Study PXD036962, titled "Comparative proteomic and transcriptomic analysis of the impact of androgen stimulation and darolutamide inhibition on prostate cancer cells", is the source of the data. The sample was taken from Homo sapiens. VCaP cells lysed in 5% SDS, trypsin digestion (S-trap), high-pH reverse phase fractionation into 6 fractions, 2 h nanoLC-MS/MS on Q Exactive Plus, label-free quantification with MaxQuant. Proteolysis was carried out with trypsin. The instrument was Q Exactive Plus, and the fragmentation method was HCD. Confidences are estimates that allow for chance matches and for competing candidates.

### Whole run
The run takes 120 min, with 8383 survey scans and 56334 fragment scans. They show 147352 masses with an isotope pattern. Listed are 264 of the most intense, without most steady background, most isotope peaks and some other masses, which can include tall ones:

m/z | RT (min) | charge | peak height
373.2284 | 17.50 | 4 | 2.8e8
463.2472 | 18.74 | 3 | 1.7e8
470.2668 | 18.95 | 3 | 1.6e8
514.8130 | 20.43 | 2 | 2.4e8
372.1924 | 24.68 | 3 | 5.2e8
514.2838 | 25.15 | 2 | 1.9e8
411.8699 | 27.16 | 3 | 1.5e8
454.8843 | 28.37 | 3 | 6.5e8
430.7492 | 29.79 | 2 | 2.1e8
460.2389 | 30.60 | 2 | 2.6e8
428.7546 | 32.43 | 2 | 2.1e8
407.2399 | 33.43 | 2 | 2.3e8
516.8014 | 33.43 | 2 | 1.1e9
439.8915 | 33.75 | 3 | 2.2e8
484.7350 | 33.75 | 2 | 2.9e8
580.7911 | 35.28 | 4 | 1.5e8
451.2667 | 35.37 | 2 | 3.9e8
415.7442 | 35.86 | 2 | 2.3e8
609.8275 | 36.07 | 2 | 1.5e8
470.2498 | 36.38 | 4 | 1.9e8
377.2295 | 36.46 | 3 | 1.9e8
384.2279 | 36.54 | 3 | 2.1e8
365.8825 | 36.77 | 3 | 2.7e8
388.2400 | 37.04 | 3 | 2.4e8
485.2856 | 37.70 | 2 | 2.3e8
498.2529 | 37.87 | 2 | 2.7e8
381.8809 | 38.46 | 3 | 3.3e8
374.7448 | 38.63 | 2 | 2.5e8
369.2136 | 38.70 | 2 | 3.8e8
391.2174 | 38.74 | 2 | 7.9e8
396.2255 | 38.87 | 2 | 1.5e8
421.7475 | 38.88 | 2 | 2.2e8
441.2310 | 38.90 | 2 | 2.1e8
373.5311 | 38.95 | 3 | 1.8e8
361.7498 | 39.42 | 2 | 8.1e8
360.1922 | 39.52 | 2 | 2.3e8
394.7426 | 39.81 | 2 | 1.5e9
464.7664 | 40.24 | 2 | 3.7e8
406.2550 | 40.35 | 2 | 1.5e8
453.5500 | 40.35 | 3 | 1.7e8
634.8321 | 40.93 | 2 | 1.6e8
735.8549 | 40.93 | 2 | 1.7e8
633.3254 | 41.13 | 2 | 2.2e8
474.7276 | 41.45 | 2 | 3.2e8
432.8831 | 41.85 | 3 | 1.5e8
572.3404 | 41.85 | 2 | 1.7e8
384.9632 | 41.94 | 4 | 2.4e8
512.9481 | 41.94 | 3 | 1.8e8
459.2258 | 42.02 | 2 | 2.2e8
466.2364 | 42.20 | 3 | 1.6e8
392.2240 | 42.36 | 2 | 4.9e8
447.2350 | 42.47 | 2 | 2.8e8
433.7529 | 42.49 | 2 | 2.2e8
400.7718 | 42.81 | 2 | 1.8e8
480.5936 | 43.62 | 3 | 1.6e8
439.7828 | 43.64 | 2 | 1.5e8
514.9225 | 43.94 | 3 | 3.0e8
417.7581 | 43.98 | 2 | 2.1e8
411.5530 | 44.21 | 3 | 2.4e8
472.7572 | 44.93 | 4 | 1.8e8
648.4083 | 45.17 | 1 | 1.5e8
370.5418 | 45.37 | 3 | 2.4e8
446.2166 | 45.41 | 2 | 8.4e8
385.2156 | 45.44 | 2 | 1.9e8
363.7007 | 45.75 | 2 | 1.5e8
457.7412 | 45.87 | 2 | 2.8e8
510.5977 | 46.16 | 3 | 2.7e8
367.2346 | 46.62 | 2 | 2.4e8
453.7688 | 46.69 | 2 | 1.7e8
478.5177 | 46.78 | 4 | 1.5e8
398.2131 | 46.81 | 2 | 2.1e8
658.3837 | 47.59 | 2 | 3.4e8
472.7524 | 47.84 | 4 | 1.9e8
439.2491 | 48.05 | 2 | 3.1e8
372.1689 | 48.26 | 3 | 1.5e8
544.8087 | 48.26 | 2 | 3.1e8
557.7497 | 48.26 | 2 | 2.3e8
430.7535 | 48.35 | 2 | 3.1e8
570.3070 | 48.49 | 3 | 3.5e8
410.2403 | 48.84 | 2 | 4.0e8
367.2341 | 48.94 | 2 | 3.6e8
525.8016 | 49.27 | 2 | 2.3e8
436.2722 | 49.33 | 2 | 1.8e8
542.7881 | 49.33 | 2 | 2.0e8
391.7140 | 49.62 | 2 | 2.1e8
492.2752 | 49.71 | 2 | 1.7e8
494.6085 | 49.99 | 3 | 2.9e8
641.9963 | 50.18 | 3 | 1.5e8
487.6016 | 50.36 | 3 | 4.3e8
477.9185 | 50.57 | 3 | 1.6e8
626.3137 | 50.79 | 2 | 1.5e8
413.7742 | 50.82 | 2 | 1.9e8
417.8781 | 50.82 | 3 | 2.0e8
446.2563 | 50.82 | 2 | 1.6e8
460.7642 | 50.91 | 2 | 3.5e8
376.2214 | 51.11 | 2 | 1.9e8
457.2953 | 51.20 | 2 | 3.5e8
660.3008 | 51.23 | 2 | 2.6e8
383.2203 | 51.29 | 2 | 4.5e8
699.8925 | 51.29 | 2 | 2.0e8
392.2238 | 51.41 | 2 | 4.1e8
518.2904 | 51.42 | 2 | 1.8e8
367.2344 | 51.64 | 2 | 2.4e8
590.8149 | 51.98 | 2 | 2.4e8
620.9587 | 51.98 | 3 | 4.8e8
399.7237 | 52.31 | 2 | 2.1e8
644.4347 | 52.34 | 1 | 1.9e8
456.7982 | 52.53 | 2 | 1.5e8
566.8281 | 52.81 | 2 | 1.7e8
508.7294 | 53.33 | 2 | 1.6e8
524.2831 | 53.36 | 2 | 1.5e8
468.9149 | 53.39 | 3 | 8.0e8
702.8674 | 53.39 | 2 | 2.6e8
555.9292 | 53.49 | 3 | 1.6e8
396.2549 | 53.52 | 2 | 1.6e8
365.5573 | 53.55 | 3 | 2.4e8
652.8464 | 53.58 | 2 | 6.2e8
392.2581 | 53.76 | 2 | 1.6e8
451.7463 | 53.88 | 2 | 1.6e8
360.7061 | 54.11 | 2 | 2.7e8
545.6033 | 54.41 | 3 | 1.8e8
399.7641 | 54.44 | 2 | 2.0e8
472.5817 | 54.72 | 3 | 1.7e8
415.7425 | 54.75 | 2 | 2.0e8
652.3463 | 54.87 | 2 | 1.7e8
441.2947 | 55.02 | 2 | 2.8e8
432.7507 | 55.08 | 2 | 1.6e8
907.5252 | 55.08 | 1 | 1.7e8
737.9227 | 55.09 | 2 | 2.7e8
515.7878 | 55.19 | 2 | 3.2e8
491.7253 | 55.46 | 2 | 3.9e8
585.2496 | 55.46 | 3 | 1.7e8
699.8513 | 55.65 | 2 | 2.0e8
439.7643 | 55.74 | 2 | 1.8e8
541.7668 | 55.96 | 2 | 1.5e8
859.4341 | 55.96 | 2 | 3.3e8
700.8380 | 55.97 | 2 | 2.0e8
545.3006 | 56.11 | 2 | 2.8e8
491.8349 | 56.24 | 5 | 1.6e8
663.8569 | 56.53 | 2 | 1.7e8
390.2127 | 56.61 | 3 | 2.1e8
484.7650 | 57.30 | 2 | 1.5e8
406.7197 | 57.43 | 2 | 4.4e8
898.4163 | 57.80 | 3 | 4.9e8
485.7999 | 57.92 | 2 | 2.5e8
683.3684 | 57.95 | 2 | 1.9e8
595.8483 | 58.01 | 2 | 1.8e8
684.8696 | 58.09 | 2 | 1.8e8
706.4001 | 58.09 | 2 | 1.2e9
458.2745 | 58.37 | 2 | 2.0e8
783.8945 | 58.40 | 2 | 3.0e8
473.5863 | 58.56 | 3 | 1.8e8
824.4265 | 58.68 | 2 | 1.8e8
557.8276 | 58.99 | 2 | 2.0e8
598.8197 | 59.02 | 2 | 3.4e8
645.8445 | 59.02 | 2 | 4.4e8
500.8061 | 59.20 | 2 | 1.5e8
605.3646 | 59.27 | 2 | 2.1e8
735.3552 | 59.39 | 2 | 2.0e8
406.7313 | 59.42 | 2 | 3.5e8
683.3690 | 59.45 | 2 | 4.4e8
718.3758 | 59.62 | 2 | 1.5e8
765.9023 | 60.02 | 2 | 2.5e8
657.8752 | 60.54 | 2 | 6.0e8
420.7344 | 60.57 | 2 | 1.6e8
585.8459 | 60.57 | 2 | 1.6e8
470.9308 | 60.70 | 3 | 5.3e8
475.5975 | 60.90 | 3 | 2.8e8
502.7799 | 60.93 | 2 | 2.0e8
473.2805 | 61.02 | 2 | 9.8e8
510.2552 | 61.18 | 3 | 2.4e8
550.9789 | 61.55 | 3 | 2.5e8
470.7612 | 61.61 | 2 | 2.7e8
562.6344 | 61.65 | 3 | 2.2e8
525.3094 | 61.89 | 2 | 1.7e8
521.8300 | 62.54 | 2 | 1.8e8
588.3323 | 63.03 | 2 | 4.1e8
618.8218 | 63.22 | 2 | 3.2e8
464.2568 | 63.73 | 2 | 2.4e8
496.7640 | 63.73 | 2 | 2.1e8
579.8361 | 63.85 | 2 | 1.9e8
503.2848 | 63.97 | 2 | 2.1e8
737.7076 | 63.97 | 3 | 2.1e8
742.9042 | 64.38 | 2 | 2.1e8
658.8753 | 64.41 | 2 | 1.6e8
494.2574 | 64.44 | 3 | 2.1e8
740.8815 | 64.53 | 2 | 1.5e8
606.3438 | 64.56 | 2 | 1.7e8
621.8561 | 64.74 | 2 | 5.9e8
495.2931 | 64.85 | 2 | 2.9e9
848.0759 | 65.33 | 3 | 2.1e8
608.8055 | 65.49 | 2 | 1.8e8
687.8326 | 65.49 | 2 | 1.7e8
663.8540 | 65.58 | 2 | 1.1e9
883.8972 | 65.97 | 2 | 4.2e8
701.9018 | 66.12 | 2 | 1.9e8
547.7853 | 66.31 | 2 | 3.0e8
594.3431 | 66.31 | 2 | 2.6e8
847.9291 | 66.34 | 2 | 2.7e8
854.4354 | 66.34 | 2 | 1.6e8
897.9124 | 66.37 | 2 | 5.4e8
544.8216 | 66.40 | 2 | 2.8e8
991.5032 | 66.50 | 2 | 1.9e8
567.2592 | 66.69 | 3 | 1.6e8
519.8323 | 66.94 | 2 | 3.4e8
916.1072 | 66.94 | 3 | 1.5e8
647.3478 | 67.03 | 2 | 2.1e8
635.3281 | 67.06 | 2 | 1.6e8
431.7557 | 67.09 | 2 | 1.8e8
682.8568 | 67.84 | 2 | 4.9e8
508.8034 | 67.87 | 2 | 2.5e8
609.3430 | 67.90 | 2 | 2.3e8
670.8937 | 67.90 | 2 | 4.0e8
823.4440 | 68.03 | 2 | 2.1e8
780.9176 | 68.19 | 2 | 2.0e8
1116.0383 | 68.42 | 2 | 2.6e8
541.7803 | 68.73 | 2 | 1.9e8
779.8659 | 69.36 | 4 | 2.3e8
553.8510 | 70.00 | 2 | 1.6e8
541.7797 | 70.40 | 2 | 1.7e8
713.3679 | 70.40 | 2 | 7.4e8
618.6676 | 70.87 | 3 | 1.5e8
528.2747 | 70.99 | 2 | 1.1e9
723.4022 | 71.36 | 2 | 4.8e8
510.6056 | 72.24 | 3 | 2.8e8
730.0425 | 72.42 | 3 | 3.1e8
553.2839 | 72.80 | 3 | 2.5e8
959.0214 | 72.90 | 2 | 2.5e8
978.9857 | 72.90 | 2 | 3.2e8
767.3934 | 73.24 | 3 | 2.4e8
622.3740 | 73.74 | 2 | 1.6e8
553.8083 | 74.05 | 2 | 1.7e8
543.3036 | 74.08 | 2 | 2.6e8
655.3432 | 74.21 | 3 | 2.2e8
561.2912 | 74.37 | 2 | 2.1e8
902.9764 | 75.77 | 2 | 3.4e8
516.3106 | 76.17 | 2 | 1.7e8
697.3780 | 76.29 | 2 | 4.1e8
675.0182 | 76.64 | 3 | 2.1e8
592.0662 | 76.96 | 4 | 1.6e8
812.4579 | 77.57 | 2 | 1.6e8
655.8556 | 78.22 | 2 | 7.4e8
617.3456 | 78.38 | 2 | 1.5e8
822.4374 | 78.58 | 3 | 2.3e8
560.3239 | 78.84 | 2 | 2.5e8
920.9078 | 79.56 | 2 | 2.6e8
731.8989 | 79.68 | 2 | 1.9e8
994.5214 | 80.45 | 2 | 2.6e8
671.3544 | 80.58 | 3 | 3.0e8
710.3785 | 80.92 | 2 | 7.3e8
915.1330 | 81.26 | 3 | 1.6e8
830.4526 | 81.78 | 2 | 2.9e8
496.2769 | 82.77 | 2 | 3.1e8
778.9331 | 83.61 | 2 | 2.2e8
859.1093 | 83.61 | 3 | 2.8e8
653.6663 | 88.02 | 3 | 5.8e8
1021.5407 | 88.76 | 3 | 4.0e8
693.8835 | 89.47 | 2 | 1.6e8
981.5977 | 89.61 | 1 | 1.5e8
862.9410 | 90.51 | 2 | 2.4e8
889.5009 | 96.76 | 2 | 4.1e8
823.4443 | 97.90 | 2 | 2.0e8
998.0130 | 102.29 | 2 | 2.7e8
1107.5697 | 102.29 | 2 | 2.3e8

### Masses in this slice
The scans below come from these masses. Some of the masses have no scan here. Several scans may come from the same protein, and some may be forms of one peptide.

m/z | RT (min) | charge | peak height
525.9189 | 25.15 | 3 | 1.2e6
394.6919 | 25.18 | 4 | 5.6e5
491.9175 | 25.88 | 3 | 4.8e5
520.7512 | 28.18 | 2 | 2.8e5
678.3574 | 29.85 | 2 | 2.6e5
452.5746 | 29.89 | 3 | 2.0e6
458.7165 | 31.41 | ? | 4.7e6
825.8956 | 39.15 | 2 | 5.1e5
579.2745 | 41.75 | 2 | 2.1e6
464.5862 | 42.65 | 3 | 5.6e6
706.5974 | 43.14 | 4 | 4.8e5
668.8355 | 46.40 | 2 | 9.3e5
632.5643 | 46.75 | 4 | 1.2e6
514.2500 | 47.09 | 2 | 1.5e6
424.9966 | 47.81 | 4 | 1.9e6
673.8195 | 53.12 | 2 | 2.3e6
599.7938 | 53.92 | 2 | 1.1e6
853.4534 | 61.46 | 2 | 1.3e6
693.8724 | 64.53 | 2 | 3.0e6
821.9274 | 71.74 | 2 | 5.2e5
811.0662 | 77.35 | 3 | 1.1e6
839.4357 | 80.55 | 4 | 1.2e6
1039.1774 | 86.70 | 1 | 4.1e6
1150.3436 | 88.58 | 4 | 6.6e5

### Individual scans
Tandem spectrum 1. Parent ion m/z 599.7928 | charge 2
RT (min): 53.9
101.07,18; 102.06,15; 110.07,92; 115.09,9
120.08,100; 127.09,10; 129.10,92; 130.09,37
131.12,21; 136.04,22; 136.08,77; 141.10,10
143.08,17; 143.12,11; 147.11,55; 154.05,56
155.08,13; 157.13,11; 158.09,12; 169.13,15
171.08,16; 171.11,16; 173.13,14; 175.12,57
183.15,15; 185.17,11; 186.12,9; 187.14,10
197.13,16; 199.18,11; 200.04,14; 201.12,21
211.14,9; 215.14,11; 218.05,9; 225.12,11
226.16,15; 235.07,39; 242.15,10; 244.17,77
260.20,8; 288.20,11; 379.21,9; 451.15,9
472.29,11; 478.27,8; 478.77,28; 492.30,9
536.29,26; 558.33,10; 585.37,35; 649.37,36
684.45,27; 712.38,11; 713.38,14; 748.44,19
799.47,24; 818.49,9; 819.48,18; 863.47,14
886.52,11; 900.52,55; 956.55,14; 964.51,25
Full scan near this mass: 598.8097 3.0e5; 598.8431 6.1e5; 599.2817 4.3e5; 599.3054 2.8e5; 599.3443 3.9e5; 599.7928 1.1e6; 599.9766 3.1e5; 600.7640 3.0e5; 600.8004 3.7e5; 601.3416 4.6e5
Peak annotations:
y(1) +R: 175.12
y(2) +L: 288.20
y(4) +TM(ox): 536.29
y(5) +L: 649.37
y(6) +V: 748.44
y(7) +D: 863.47
y(8) +T: 964.51
b(2) +SM(ox): 235.07
b(4) +TD: 451.15
y(1)-NH3: 158.09
y(4)-CH4SO: 472.29
y(5)-CH4SO: 585.37
y(7)-CH4SO: 799.47
y(8)-CH4SO: 900.52
b(2)-CH4SO: 171.08
First choice: SM(ox)TDVLTM(ox)LR (confident, 99%)

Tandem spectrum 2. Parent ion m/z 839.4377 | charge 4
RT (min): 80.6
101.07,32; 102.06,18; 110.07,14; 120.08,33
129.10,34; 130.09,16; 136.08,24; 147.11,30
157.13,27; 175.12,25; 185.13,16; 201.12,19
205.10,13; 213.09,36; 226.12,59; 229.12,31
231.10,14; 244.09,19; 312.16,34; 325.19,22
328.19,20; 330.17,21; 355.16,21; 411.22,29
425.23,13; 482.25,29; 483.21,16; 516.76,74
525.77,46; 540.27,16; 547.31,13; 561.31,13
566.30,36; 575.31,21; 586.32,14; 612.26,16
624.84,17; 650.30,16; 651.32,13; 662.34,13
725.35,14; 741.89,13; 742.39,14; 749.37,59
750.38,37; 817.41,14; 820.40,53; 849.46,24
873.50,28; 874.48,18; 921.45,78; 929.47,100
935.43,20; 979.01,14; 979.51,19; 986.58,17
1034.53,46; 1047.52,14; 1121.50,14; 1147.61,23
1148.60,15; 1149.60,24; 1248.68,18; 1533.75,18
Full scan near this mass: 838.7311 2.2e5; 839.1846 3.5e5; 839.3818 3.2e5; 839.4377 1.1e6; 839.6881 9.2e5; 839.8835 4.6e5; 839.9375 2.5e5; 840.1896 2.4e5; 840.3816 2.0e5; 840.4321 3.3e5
Peak annotations:
y(1) +K: 147.11
y(5): 547.31
y(6) +D: 662.34
y(7) +S: 749.37
y(8) +A: 820.40
y(9) +T: 921.45
y(10) +L: 1034.53
y(11) +L: 1147.61
b(5): 651.32
b(6) +V: 750.38
b(7) +V: 849.46
b(7) 2+: 425.23
b(8) 2+ +N: 482.25
b(9) 2+ +S: 525.77
b(10) +V: 1149.60
b(10) 2+: 575.31
b(11) +V: 1248.68
b(11) 2+: 624.84
b(13) 2+ +FS: 741.89
b(18) 2+: 1047.52
y(1)-H2O: 129.10
y(1)-NH3: 130.09
y(28)-H2O 2+: 1533.75
b(9)-H2O 2+: 516.76
b(10)-H2O 2+: 566.30
int(PQ): 226.12
int(PQE): 355.16
int(PQEQE): 612.26
int(PQEQEL): 725.35
imm(Q): 101.07
imm(E): 102.06
imm(H): 110.07
imm(F): 120.08
b(13) 2+ isotope: 742.39
First choice: LRHEDVVNSVVFSPQEQELLLTASDDATIK selected as M+1 (confident, 99%)

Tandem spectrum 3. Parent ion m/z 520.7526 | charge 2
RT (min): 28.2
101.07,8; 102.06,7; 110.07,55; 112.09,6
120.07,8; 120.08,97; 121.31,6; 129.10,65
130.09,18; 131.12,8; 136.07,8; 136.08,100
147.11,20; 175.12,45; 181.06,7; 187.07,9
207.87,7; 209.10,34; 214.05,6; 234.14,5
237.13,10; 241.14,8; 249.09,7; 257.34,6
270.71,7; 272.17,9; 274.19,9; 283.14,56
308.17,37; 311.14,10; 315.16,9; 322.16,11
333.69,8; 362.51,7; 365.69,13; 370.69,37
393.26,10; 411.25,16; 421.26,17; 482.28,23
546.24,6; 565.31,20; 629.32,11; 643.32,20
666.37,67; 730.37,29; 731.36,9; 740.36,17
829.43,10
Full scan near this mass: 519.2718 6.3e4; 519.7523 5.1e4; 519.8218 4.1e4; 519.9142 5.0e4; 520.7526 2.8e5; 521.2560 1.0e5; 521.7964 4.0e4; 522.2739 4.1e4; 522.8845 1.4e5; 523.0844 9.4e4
Peak annotations:
y(1) +R: 175.12
y(2) +V: 274.19
y(3) +H: 411.25
y(4) +A: 482.28
y(5) +M(ox): 629.32
y(5) 2+: 315.16
y(6) +T: 730.37
y(6) 2+: 365.69
b(2) +FY: 311.14
y(6)-CH4SO: 666.37
y(6)-CH4SO 2+: 333.69
y(7)-CH4SO: 829.43
a(2): 283.14
int(AH): 209.10
int(HV): 237.13
int(AHV): 308.17
imm(H): 110.07
imm(R-NH3): 112.09
imm(F): 120.08
imm(Y): 136.08
First choice: FYTM(ox)AHVR (confident, 99%)

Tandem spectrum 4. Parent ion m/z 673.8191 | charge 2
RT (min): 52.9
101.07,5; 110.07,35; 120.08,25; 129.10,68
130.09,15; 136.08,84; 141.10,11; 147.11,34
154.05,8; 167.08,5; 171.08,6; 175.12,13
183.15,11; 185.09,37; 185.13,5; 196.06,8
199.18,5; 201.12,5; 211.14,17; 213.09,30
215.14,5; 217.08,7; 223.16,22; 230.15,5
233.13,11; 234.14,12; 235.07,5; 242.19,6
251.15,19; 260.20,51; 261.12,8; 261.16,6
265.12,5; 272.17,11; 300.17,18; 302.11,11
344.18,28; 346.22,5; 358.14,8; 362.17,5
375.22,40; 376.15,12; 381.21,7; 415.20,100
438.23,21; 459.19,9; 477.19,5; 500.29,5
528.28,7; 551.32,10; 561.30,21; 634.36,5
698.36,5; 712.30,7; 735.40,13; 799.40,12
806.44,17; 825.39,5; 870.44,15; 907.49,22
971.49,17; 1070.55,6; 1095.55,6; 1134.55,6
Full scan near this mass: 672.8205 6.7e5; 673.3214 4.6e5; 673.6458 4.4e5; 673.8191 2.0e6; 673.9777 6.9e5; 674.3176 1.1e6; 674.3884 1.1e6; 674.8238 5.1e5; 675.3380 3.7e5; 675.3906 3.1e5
Peak annotations:
y(1) +K: 147.11
y(2) +S: 234.14
y(3) +F: 381.21
y(4) +G: 438.23
y(5) +I: 551.32
y(6) +M(ox): 698.36
y(7) +T: 799.40
y(8) +A: 870.44
y(9) +T: 971.49
y(10) +Y: 1134.55
b(2) +DP: 213.09
b(3) +Y: 376.15
y(1)-H2O: 129.10
y(1)-NH3: 130.09
y(6)-CH4SO: 634.36
y(7)-CH4SO: 735.40
y(8)-CH4SO: 806.44
y(9)-CH4SO: 907.49
y(10)-CH4SO: 1070.55
b(3)-H2O: 358.14
b(4)-H2O: 459.19
a(2): 185.09
int(PYT): 362.17
imm(F): 120.08
imm(Y): 136.08
First choice: DPYTATM(ox)IGFSK (confident, 99%)

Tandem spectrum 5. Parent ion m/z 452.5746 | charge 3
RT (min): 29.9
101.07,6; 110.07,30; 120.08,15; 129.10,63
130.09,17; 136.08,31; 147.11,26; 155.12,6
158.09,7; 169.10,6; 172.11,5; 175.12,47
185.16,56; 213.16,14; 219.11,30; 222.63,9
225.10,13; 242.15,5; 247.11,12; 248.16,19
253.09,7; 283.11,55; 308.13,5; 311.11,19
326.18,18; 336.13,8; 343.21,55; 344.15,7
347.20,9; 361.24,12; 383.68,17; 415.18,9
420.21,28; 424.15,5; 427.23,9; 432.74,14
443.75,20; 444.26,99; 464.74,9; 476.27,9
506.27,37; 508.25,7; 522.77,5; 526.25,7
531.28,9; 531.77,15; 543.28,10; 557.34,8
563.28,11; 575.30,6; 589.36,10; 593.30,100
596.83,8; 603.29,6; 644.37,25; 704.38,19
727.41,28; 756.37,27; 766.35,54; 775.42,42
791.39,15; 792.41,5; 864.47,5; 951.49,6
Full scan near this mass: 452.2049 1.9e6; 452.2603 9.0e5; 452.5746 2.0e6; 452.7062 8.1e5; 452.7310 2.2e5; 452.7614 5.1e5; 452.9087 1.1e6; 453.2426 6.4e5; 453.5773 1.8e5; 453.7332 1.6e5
Peak annotations:
y(1) +R: 175.12
y(3) +AT: 347.20
y(4) +P: 444.26
y(4) 2+: 222.63
y(5) +L: 557.34
y(6) +S: 644.37
y(8) 2+ +HM(ox): 464.74
y(9) 2+ +S: 508.25
b(2) +VL: 213.16
y(1)-NH3: 158.09
y(4)-NH3: 427.23
y(7)-CH4SO: 727.41
y(8)-CH4SO: 864.47
y(8)-CH4SO 2+: 432.74
y(10)-H2O 2+: 563.28
b(10)-H2O 2+: 531.77
a(2): 185.16
imm(Q): 101.07
imm(H): 110.07
First choice: VLQSHM(ox)SLPATR (confident, 99%)
Further peaks fit a co-eluting peptide: M(ox)YSYPAR (2+, m/z 452.20): b(2) 311.11, y(3) 343.21, y(4) 506.27, y(5) 593.30, y(6) 756.37

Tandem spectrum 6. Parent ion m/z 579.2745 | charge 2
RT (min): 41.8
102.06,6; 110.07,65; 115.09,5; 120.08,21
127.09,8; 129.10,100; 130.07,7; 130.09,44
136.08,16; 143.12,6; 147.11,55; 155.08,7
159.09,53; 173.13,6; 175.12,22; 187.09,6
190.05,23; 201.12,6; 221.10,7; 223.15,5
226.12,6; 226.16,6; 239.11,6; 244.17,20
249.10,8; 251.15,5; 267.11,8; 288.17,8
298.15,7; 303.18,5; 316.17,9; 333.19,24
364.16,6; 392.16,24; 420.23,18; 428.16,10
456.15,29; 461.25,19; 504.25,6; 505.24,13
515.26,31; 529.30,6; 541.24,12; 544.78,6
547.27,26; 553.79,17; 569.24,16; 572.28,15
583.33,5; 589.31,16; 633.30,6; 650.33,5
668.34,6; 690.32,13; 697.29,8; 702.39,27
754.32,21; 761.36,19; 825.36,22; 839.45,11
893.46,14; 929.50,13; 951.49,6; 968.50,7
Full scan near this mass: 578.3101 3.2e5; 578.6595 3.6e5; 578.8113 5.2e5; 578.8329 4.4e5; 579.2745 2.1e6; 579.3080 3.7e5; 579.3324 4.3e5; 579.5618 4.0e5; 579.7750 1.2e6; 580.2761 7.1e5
Peak annotations:
y(1) +K: 147.11
y(2) +W: 333.19
y(4) +GA: 461.25
y(5) +Q: 589.31
y(6) +I: 702.39
y(7) +H: 839.45
y(7) 2+: 420.23
y(8) +E: 968.50
b(1) +(ac)-M(ox): 190.05
b(3) +EH: 456.15
b(4) +I: 569.24
b(5) +Q: 697.29
b(6) +G: 754.32
b(7) +A: 825.36
y(1)-H2O: 129.10
y(1)-NH3: 130.09
y(2)-NH3: 316.17
y(5)-NH3: 572.28
b(3)-CH4SO: 392.16
b(4)-CH4SO: 505.24
b(5)-CH4SO: 633.30
b(6)-CH4SO: 690.32
b(7)-CH4SO: 761.36
a(3): 428.16
a(4): 541.24
precursor-CH4SO 2+: 547.27
int(HI-CO): 223.15
int(EH-CO): 239.11
int(EH-H2O): 249.10
int(HI): 251.15
int(EH): 267.11
imm(E): 102.06
imm(H): 110.07
imm(W): 159.09
First choice: (ac)-M(ox)EHIQGAWK (confident, 99%)

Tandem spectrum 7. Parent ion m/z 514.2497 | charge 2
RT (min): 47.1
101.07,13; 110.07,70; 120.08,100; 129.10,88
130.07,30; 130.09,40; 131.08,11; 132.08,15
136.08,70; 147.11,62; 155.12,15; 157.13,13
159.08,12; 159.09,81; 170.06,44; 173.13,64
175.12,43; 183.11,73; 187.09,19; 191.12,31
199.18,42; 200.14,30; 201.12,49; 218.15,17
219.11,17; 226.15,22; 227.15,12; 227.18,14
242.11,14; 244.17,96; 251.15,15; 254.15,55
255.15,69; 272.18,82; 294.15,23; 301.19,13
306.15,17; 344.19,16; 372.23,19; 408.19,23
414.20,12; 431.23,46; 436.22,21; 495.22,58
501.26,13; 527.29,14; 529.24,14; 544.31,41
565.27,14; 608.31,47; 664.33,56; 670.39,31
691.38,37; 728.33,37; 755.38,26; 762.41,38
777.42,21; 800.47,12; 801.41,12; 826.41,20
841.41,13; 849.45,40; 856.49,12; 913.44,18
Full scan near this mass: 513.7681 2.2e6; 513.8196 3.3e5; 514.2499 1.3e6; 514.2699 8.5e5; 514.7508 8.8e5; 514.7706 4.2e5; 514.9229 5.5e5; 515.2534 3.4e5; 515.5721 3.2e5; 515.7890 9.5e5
Peak annotations:
y(1) +K: 147.11
y(2) +A: 218.15
y(4) +AM(ox): 436.22
y(5) +E: 565.27
y(6) +Y: 728.33
y(7) +L: 841.41
y(1)-H2O: 129.10
y(1)-NH3: 130.09
y(2)-NH3: 201.12
y(3)-CH4SO: 301.19
y(4)-CH4SO: 372.23
y(5)-CH4SO: 501.26
y(6)-CH4SO: 664.33
y(7)-CH4SO: 777.42
a(2): 272.18
imm(Y): 136.08
imm(W): 159.09
First choice: WLYEAM(ox)AK (confident, 99%)
Further peaks fit a co-eluting peptide: LSAFLSNM(ox)K (2+, m/z 513.77): y(2) 294.15, y(3) 408.19, y(4) 495.22, y(5) 608.31, y(6) 755.38, y(7) 826.41, y(8) 913.44

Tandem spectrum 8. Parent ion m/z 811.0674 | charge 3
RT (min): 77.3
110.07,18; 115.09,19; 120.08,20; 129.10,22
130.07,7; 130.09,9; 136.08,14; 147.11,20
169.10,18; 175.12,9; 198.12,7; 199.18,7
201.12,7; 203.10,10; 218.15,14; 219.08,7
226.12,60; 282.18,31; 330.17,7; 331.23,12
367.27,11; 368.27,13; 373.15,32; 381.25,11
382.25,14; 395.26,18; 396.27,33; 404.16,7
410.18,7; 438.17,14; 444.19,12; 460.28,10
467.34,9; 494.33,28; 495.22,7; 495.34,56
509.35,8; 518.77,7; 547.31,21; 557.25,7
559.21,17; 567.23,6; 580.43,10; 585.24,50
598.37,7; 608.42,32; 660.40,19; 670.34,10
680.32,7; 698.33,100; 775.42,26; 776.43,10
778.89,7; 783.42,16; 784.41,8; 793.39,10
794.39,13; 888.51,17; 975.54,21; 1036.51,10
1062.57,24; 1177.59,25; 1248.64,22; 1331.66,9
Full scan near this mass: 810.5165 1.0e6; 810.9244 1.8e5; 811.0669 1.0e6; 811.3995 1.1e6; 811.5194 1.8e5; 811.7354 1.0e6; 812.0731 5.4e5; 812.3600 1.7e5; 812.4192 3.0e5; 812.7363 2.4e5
Peak annotations:
y(1) +K: 147.11
y(2) +A: 218.15
y(3) +L: 331.23
y(4) +E: 460.28
y(5) +S: 547.31
y(6) +L: 660.40
y(7) +D: 775.42
y(8) +L: 888.51
y(9) +S: 975.54
y(10) +S: 1062.57
y(11) +D: 1177.59
y(12) +A: 1248.64
b(4): 438.17
b(5) +F: 585.24
b(6) +I: 698.33
b(9) 2+ +IPQ: 518.77
y(1)-H2O: 129.10
y(1)-NH3: 130.09
y(2)-NH3: 201.12
b(5)-H2O: 567.23
b(6)-H2O: 680.32
b(7)-NH3: 794.39
a(4): 410.18
a(5): 557.25
a(6): 670.34
int(PQ-CO): 198.12
int(M(ox)A): 219.08
int(PQ): 226.12
int(LSE): 330.17
int(PQM(ox)): 373.15
int(PQM(ox)A): 444.19
int(PQM(ox)AD): 559.21
imm(H): 110.07
imm(F): 120.08
First choice: N(deam)GQHFIIPQM(ox)ADSSLDLSELAK (probable, 95%)

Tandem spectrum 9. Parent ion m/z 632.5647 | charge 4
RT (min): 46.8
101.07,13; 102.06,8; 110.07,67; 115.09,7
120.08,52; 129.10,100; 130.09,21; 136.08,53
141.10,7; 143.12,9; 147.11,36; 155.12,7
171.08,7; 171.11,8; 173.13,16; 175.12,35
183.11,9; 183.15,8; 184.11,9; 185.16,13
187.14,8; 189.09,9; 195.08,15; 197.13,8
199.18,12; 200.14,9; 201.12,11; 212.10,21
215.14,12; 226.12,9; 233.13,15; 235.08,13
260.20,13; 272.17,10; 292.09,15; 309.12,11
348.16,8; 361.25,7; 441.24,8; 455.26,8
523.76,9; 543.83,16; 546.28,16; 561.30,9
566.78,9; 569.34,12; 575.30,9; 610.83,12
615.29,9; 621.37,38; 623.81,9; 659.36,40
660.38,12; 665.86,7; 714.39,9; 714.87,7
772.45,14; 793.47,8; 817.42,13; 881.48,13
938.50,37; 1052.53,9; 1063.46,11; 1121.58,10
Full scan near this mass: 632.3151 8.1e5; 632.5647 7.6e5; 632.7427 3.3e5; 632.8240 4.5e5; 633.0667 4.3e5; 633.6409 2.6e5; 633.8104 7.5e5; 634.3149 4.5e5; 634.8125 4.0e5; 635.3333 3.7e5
Peak annotations:
y(1) +R: 175.12
y(4) +AYH: 546.28
y(5) +I: 659.36
y(6) +I: 772.45
y(7) 2+ +H: 455.26
y(9) +PD: 1121.58
y(9) 2+: 561.30
y(10) 2+ +V: 610.83
b(2) +M(ox)S: 235.08
b(3) +I: 348.16
b(2)-CH4SO: 171.08
imm(H): 110.07
imm(Y): 136.08
First choice: M(ox)SIASSHGGHPLDVPDHIIAYHR selected as M+1 (probable, 90%)

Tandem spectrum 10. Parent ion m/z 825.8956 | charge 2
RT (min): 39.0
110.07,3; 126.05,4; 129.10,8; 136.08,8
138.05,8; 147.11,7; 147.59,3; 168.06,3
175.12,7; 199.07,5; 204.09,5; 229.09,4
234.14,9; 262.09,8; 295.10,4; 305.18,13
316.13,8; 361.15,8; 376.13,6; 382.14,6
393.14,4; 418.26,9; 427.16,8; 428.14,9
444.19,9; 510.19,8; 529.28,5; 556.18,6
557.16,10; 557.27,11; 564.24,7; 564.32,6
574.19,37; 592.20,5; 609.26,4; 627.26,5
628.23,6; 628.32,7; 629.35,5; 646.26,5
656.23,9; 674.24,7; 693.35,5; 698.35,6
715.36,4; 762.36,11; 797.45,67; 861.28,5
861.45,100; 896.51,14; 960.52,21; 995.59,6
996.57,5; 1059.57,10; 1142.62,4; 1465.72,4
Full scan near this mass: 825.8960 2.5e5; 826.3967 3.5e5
Peak annotations:
y(1) +K: 147.11
y(2) +S: 234.14
y(3) +A: 305.18
y(4) +L: 418.26
y(6) +M(ox)Q: 693.35
y(8) +PA: 861.45
y(9) +V: 960.52
b(5): 592.20
y(1)-H2O: 129.10
y(8)-CH4SO: 797.45
y(10)-CH4SO: 995.59
y(11)-CH4SO: 1142.62
b(2)-H2O: 199.07
b(4)-H2O: 427.16
b(4)-NH3: 428.14
b(5)-H2O: 574.19
b(6)-NH3: 674.24
int(NN): 229.09
int(NM(ox)): 262.09
int(PAM(ox)): 316.13
int(NM(ox)V): 361.15
int(NNM(ox)): 376.13
int(PAM(ox)Q): 444.19
int(PAM(ox)QL): 557.27
First choice: ESNNM(ox)VVPAM(ox)QLASK (confident, 99%)

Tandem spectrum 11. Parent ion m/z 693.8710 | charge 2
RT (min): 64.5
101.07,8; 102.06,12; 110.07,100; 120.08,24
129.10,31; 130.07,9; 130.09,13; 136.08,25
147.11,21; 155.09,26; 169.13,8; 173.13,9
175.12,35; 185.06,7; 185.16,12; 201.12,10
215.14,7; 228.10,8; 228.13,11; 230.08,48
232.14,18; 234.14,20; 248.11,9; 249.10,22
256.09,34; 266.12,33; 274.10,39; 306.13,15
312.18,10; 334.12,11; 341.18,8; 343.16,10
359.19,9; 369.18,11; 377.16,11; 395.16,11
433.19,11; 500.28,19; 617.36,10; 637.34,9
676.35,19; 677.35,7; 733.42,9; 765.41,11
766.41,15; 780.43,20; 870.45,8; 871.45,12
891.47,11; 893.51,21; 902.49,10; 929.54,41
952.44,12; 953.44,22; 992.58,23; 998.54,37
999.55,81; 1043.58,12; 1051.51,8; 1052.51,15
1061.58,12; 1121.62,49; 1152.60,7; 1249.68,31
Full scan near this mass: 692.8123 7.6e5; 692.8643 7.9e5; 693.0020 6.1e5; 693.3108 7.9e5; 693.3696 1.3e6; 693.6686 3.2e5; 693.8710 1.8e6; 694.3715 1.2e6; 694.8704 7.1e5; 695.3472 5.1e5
Peak annotations:
y(1) +R: 175.12
y(5): 617.36
y(6) +Y: 780.43
y(7) +L: 893.51
y(8) +V: 992.58
y(9) +E: 1121.62
y(10) +Q: 1249.68
b(2) +HQ: 266.12
b(3) +E: 395.16
b(2)-H2O: 248.11
b(2)-NH3: 249.10
b(3)-H2O: 377.16
imm(Q): 101.07
imm(E): 102.06
imm(H): 110.07
imm(Y): 136.08
First choice: HQEVLYSLLER (confident, 99%)

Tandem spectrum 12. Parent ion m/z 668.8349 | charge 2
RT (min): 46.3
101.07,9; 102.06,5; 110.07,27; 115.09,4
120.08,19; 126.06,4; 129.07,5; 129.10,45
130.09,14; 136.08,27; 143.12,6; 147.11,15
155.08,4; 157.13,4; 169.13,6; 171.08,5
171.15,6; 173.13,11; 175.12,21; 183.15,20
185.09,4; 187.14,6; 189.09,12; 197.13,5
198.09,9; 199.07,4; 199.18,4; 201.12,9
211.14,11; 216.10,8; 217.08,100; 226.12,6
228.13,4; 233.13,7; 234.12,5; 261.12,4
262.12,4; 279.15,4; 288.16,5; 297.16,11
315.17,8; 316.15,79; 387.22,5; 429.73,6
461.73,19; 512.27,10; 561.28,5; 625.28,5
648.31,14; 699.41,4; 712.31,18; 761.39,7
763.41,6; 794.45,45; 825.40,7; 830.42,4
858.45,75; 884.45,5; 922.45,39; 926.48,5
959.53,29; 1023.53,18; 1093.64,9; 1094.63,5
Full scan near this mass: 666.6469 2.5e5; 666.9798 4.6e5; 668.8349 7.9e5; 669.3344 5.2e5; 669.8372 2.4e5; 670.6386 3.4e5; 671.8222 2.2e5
Peak annotations:
y(1) +R: 175.12
y(5): 625.28
y(6) +S: 712.31
y(7) +L: 825.40
y(8) +P: 922.45
y(8) 2+: 461.73
b(2) +SE: 217.08
b(3) +V: 316.15
b(5) +VP: 512.27
y(5)-CH4SO: 561.28
y(6)-CH4SO: 648.31
y(8)-CH4SO: 858.45
y(8)-CH4SO 2+: 429.73
b(2)-H2O: 199.07
a(2): 189.09
a(3): 288.16
imm(E): 102.06
First choice: SEVVPLSGM(ox)M(ox)VR (confident, 99%)

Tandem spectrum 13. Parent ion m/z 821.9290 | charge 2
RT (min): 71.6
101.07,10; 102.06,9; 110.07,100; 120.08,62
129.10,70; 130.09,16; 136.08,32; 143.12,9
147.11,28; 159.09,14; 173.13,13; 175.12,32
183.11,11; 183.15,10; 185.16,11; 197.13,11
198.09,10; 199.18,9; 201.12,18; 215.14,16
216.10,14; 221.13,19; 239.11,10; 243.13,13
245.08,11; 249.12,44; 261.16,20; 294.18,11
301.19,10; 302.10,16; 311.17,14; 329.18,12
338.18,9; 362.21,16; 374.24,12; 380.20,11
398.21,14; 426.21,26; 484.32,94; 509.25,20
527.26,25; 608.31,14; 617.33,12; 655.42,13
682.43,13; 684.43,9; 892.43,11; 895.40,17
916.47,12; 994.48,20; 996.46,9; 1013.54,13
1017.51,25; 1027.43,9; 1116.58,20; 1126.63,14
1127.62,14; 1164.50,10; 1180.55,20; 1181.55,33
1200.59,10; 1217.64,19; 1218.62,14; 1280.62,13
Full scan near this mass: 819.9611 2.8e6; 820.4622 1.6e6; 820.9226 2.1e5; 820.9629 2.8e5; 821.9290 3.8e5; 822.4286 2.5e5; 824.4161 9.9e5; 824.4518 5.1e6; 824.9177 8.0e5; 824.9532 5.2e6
Peak annotations:
y(1) +R: 175.12
y(4) +PVI: 484.32
y(8): 916.47
y(9) +T: 1017.51
y(10) +V: 1116.58
y(11) +T: 1217.64
b(3) +(fo)-IFH: 426.21
b(4) +T: 527.26
b(4)-H2O: 509.25
b(5)-H2O: 608.31
a(2): 261.16
a(3): 398.21
int(HTV): 338.18
imm(H): 110.07
imm(F): 120.08
First choice: (fo)-IFHTVTTTDDPVIR (unlikely, 35%)

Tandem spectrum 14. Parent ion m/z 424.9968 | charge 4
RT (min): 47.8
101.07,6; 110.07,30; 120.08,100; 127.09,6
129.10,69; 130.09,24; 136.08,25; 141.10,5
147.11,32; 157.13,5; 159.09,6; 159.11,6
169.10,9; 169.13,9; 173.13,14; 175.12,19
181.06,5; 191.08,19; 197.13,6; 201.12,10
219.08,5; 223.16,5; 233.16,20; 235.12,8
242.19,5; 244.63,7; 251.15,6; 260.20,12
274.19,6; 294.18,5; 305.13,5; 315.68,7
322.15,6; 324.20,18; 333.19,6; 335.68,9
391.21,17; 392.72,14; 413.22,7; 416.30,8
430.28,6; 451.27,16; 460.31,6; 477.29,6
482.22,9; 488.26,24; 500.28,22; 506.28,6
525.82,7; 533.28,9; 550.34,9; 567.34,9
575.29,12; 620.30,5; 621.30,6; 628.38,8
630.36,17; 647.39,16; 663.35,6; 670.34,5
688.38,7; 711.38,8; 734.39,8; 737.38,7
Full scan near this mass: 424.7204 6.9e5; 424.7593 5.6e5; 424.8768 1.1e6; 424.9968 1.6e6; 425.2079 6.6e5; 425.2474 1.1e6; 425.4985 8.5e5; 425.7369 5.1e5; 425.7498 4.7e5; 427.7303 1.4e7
Peak annotations:
y(1) +K: 147.11
y(2) +L: 260.20
y(4) +SL: 460.31
y(8) 2+: 477.29
y(9) 2+ +P: 525.82
b(10) 3+: 413.22
y(1)-H2O: 129.10
y(1)-NH3: 130.09
y(2)-H2O: 242.19
b(4)-H2O: 500.28
a(2): 233.16
imm(H): 110.07
imm(F): 120.08
First choice: FLKEEPHKLDSLLK (probable, 90%)

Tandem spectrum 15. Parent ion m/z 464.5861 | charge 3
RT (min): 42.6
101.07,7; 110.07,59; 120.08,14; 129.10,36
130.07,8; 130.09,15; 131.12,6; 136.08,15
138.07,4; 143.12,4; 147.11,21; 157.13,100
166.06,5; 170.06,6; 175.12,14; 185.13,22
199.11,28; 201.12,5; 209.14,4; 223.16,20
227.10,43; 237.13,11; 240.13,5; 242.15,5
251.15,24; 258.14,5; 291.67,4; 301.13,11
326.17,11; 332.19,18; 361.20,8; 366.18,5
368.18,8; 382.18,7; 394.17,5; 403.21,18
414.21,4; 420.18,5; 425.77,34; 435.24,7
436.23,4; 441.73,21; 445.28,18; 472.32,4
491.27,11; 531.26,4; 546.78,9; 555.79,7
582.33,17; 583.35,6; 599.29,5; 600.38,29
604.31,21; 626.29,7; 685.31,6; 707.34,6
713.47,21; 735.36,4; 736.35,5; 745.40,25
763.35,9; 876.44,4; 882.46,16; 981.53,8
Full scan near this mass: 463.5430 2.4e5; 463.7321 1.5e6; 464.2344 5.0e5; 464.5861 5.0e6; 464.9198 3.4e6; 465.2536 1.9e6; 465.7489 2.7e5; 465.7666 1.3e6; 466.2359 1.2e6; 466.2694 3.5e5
Peak annotations:
y(1) +K: 147.11
y(3) +GQ: 332.19
y(4) +L: 445.28
y(5) +H: 582.33
y(5) 2+: 291.67
y(6) +Y: 745.40
y(7) +H: 882.46
y(7) 2+: 441.73
y(8) +V: 981.53
y(8) 2+: 491.27
y(9) 2+ +E: 555.79
y(10) 2+ +P: 604.31
y(10) 3+: 403.21
b(2) +AL: 185.13
y(1)-H2O: 129.10
y(1)-NH3: 130.09
y(2)-NH3: 258.14
y(9)-H2O 2+: 546.78
a(2): 157.13
int(PE-CO): 199.11
int(VH-CO): 209.14
int(HL-CO): 223.16
int(PE): 227.10
int(VH): 237.13
int(HL): 251.15
int(HY): 301.13
int(PEV): 326.17
int(EVH): 366.18
int(YHL): 414.21
int(HLGQ): 436.23
int(PEVHY): 626.29
int(PEVHYH): 763.35
imm(Q): 101.07
imm(H): 110.07
imm(Y): 136.08
First choice: ALPEVHYHLGQK (confident, 99%)

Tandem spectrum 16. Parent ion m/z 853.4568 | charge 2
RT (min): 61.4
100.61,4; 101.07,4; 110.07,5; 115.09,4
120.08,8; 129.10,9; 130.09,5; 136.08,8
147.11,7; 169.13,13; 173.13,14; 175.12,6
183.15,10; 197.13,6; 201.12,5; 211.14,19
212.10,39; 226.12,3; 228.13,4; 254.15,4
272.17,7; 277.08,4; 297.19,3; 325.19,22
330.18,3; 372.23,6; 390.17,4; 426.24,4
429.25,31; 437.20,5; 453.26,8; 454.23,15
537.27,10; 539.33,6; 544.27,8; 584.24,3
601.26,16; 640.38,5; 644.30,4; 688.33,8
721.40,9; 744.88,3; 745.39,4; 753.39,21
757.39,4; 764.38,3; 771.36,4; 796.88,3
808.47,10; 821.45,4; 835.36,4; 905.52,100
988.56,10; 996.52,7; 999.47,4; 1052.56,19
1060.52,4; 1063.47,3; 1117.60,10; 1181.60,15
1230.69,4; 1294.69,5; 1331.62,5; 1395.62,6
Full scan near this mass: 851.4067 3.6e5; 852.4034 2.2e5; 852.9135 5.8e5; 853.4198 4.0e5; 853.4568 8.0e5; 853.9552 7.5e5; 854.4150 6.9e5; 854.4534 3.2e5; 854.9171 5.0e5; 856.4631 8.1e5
Peak annotations:
y(1) +R: 175.12
y(2) +P: 272.17
y(5) +GPL: 539.33
y(6) +T: 640.38
y(8) +PA: 808.47
y(9) +P: 905.52
y(9) 2+: 453.26
y(10) +M(ox): 1052.56
y(11) +E: 1181.60
y(12) +L: 1294.69
y(14) 2+ +PN: 753.39
b(2) +SI: 201.12
y(10)-CH4SO: 988.56
y(11)-CH4SO: 1117.60
y(12)-CH4SO: 1230.69
y(14)-CH4SO 2+: 721.40
y(14)-NH3 2+: 744.88
a(2): 173.13
precursor-CH4SO 2+: 821.45
int(IPN): 325.19
int(LEM(ox)): 390.17
int(PNLE): 454.23
int(PNLEM(ox)): 601.26
First choice: SIPNLEM(ox)PPATGPLPR (probable, 90%)

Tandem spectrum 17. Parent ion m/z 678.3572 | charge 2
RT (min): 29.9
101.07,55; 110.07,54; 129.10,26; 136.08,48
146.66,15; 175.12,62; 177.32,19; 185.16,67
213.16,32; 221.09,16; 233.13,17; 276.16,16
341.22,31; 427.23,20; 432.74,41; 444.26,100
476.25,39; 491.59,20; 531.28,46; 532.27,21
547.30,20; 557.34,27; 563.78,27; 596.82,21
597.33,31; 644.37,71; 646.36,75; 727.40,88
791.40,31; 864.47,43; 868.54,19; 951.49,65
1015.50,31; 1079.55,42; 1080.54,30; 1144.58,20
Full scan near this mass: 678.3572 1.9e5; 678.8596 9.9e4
The same neutral mass as scan 5, in a different charge state and at about the same time. Shared peaks include scan 5's b(2), y(1), y(4), y(5) and y(6).
Peak annotations:
y(1) +R: 175.12
y(2) +T: 276.16
y(4) +PA: 444.26
y(5) +L: 557.34
y(6) +S: 644.37
y(7) +M(ox): 791.40
y(9) +SH: 1015.50
b(2) +VL: 213.16
b(3) +Q: 341.22
b(10): 1080.54
y(4)-NH3: 427.23
y(8)-CH4SO: 864.47
y(9)-CH4SO: 951.49
y(10)-CH4SO: 1079.55
y(10)-NH3 2+: 563.78
b(5)-H2O: 547.30
b(10)-NH3 2+: 532.27
a(2): 185.16
precursor-CH4SO 2+: 646.36
imm(Q): 101.07
imm(H): 110.07
First choice: VLQSHM(ox)SLPATR (confident, 99%)

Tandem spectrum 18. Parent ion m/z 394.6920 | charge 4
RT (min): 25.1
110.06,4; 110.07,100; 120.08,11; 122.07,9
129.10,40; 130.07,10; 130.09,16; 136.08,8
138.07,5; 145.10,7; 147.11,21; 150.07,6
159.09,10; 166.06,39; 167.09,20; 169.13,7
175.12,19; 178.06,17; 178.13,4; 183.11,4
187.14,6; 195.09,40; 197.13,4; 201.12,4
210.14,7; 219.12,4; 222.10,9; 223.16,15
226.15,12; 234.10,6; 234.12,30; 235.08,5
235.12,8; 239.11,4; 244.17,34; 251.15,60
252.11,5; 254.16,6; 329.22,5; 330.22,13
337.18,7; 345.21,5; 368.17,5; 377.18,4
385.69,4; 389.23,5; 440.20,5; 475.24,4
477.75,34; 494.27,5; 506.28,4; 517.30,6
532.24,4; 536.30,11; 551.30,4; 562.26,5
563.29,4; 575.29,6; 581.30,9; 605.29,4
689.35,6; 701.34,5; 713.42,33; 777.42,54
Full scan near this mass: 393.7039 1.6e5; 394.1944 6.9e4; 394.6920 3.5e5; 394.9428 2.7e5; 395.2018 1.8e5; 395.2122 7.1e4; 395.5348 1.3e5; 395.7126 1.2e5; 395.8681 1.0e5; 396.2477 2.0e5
Peak annotations:
y(1) +K: 147.11
y(2) +P: 244.17
y(8) 2+: 475.24
y(10) 2+ +M(ox)L: 605.29
b(2) +GH: 195.09
y(1)-H2O: 129.10
y(1)-NH3: 130.09
y(2)-H2O: 226.15
b(6)-CH4SO: 563.29
a(2): 167.09
imm(H): 110.07
imm(W): 159.09
First choice: GHTAM(ox)LHTGSWHPK (probable, 90%)

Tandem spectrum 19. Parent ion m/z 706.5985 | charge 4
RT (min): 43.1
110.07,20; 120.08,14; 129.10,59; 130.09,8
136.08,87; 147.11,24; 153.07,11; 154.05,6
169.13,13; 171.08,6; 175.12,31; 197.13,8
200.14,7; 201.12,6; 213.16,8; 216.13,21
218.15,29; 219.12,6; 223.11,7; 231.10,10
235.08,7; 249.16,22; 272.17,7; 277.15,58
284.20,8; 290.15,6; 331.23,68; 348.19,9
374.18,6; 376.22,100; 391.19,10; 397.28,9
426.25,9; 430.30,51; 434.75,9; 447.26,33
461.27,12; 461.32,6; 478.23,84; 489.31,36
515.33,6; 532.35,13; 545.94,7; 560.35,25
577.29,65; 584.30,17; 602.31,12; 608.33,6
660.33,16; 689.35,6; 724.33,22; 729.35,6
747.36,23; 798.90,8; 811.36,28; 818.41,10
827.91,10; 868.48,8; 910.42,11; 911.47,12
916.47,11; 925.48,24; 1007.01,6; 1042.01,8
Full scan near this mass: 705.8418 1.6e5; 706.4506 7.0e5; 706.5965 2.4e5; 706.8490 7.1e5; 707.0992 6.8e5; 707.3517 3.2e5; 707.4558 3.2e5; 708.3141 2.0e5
Peak annotations:
y(1) +R: 175.12
y(2) +D: 290.15
y(3) +T: 391.19
y(4) +S: 478.23
y(5) +V: 577.29
y(6) +M(ox): 724.33
y(7) +S: 811.36
b(5): 602.31
b(14) 2+: 798.90
b(16) 3+ +GP: 584.30
b(17) 2+ +V: 925.48
b(18) 2+ +Y: 1007.01
y(6)-CH4SO: 660.33
y(7)-CH4SO: 747.36
y(8)-CH4SO: 910.42
b(15)-H2O 2+: 818.41
b(17)-H2O 2+: 916.47
b(19)-NH3 2+: 1042.01
a(2): 231.10
int(VTF): 348.19
int(VVTF): 447.26
imm(H): 110.07
imm(F): 120.08
imm(Y): 136.08
First choice: EESKKPVVTFQAHDGPVYSM(ox)VSTDR (probable, 90%)

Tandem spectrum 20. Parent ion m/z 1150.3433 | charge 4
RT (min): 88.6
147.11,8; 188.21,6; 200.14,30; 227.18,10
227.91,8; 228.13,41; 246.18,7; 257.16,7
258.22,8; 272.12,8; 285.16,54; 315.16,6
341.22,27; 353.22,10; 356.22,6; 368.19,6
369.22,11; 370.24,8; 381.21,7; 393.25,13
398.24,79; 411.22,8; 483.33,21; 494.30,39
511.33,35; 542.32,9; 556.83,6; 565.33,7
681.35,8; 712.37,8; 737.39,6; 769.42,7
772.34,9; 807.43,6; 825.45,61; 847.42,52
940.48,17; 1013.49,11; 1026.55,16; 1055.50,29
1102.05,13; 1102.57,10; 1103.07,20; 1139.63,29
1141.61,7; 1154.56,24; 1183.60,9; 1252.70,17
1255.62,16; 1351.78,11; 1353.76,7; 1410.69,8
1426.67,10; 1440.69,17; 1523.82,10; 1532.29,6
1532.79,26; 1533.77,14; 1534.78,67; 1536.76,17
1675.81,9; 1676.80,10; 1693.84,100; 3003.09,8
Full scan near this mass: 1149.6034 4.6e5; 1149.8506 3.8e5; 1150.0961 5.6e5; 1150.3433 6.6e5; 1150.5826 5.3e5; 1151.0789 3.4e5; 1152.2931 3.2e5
Peak annotations: none made
First choice: not identified

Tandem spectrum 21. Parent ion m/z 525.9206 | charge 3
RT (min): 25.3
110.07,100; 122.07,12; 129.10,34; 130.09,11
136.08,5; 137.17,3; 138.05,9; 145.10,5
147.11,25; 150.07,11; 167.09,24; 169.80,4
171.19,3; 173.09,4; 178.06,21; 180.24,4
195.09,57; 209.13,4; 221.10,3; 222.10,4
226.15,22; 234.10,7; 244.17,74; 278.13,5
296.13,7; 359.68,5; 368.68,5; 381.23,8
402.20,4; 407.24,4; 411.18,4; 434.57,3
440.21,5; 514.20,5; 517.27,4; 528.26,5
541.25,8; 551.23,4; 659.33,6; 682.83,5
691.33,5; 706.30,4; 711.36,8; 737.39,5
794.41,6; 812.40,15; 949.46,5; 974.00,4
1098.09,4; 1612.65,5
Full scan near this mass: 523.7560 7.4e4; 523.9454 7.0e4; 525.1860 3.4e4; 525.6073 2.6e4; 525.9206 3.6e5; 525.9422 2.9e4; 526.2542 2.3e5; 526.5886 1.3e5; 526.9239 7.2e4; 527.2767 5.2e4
The same neutral mass as scan 18, at another charge and at about the same time. The peaks in common include scan 18's b(2), y(1) and y(2).
Peak annotations:
y(1) +K: 147.11
y(2) +P: 244.17
y(3) +H: 381.23
y(6) +GSW: 711.36
y(7) +T: 812.40
y(8) +H: 949.46
y(12) 2+: 691.33
b(2) +GH: 195.09
b(3) +T: 296.13
b(5) +AM(ox): 514.20
y(1)-H2O: 129.10
y(1)-NH3: 130.09
y(2)-H2O: 226.15
y(12)-NH3 2+: 682.83
b(3)-H2O: 278.13
a(2): 167.09
int(TA-CO): 145.10
int(TA): 173.09
imm(H): 110.07
First choice: GHTAM(ox)LHTGSWHPK (confident, 99%)

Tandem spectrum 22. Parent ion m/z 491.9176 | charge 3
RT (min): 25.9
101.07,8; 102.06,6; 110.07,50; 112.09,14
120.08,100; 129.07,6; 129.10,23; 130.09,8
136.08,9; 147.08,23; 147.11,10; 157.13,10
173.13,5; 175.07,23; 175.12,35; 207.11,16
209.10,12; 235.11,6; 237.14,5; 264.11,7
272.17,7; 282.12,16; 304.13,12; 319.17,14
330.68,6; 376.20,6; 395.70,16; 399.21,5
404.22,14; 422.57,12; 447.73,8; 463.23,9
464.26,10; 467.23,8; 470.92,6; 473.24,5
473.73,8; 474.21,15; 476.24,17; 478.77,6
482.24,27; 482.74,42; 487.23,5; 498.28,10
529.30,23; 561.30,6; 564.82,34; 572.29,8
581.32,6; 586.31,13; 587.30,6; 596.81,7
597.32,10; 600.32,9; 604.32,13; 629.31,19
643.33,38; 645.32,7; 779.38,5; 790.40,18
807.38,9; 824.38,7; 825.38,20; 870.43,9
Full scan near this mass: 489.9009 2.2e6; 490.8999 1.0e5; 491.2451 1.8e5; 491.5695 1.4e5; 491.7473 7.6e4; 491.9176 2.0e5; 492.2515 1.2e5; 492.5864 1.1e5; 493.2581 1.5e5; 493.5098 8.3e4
Peak annotations:
y(1) +R: 175.12
y(2) +P: 272.17
y(10) 2+: 561.30
y(11) 2+ +A: 596.81
b(3) +SGH: 282.12
y(10)-CH4SO 2+: 529.30
y(11)-CH4SO 2+: 564.82
b(3)-H2O: 264.11
imm(H): 110.07
imm(R-NH3): 112.09
imm(F): 120.08
y(11) 2+ isotope: 597.32
First choice: SGHATAM(ox)GAFVRPR (probable, 90%)

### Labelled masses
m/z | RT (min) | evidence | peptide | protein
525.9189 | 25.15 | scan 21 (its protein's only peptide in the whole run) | GHTAM(ox)LHTGSWHPK | WDR70 (rests on one peptide)
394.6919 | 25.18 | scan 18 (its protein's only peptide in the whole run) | GHTAM(ox)LHTGSWHPK | WDR70 (rests on one peptide)
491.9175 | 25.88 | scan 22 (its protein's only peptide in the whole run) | SGHATAM(ox)GAFVRPR | SDHAF1 (rests on one peptide)
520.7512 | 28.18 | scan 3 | FYTM(ox)AHVR | ZNF652 (or a close relative)
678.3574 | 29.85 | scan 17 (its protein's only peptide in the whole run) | VLQSHM(ox)SLPATR | AP1G2 (rests on one peptide)
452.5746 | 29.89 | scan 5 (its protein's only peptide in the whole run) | VLQSHM(ox)SLPATR | AP1G2 (rests on one peptide)
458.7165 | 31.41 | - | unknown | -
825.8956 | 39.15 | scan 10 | ESNNM(ox)VVPAM(ox)QLASK | MAU2
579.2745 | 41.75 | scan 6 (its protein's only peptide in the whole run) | (ac)-M(ox)EHIQGAWK | RAF1 (rests on one peptide)
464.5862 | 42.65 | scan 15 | ALPEVHYHLGQK | GALT
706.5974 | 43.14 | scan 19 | EESKKPVVTFQAHDGPVYSM(ox)VSTDR | THOC6
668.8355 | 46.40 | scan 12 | SEVVPLSGM(ox)M(ox)VR | KIAA1217
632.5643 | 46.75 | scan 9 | M(ox)SIASSHGGHPLDVPDHIIAYHR selected as M+1 | KIAA1217
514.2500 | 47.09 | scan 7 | WLYEAM(ox)AK | SMPD1
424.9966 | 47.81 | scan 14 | FLKEEPHKLDSLLK | KIAA1217
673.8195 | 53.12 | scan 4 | DPYTATM(ox)IGFSK | TBC1D15
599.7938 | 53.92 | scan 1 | SM(ox)TDVLTM(ox)LR | KIAA1217
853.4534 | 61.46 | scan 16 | SIPNLEM(ox)PPATGPLPR | KIAA1217
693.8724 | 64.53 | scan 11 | HQEVLYSLLER | MAU2
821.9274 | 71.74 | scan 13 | (fo)-IFHTVTTTDDPVIR (only a guess) | EIF3D, if the peptide is right
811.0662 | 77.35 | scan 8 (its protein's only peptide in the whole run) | N(deam)GQHFIIPQM(ox)ADSSLDLSELAK | GIT2 (rests on one peptide)
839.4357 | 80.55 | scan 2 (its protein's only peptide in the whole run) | LRHEDVVNSVVFSPQEQELLLTASDDATIK selected as M+1 | FBXW5 (rests on one peptide)
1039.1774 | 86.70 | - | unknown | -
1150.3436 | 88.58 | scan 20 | unknown | -

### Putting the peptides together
- Scans 1, 9, 12, 14 and 16: 5 peptides of Sickle tail protein homolog (KIAA1217, Q5T5P2). These scans cover residues 404-426, 792-805, 809-818, 874-885 and 1001-1016 of its 1943 residues.
- Scans 10 and 11: 2 peptides of MAU2 chromatid cohesion factor homolog (MAU2, Q9Y6X3). These scans cover residues 433-443 and 517-531 of its 613 residues.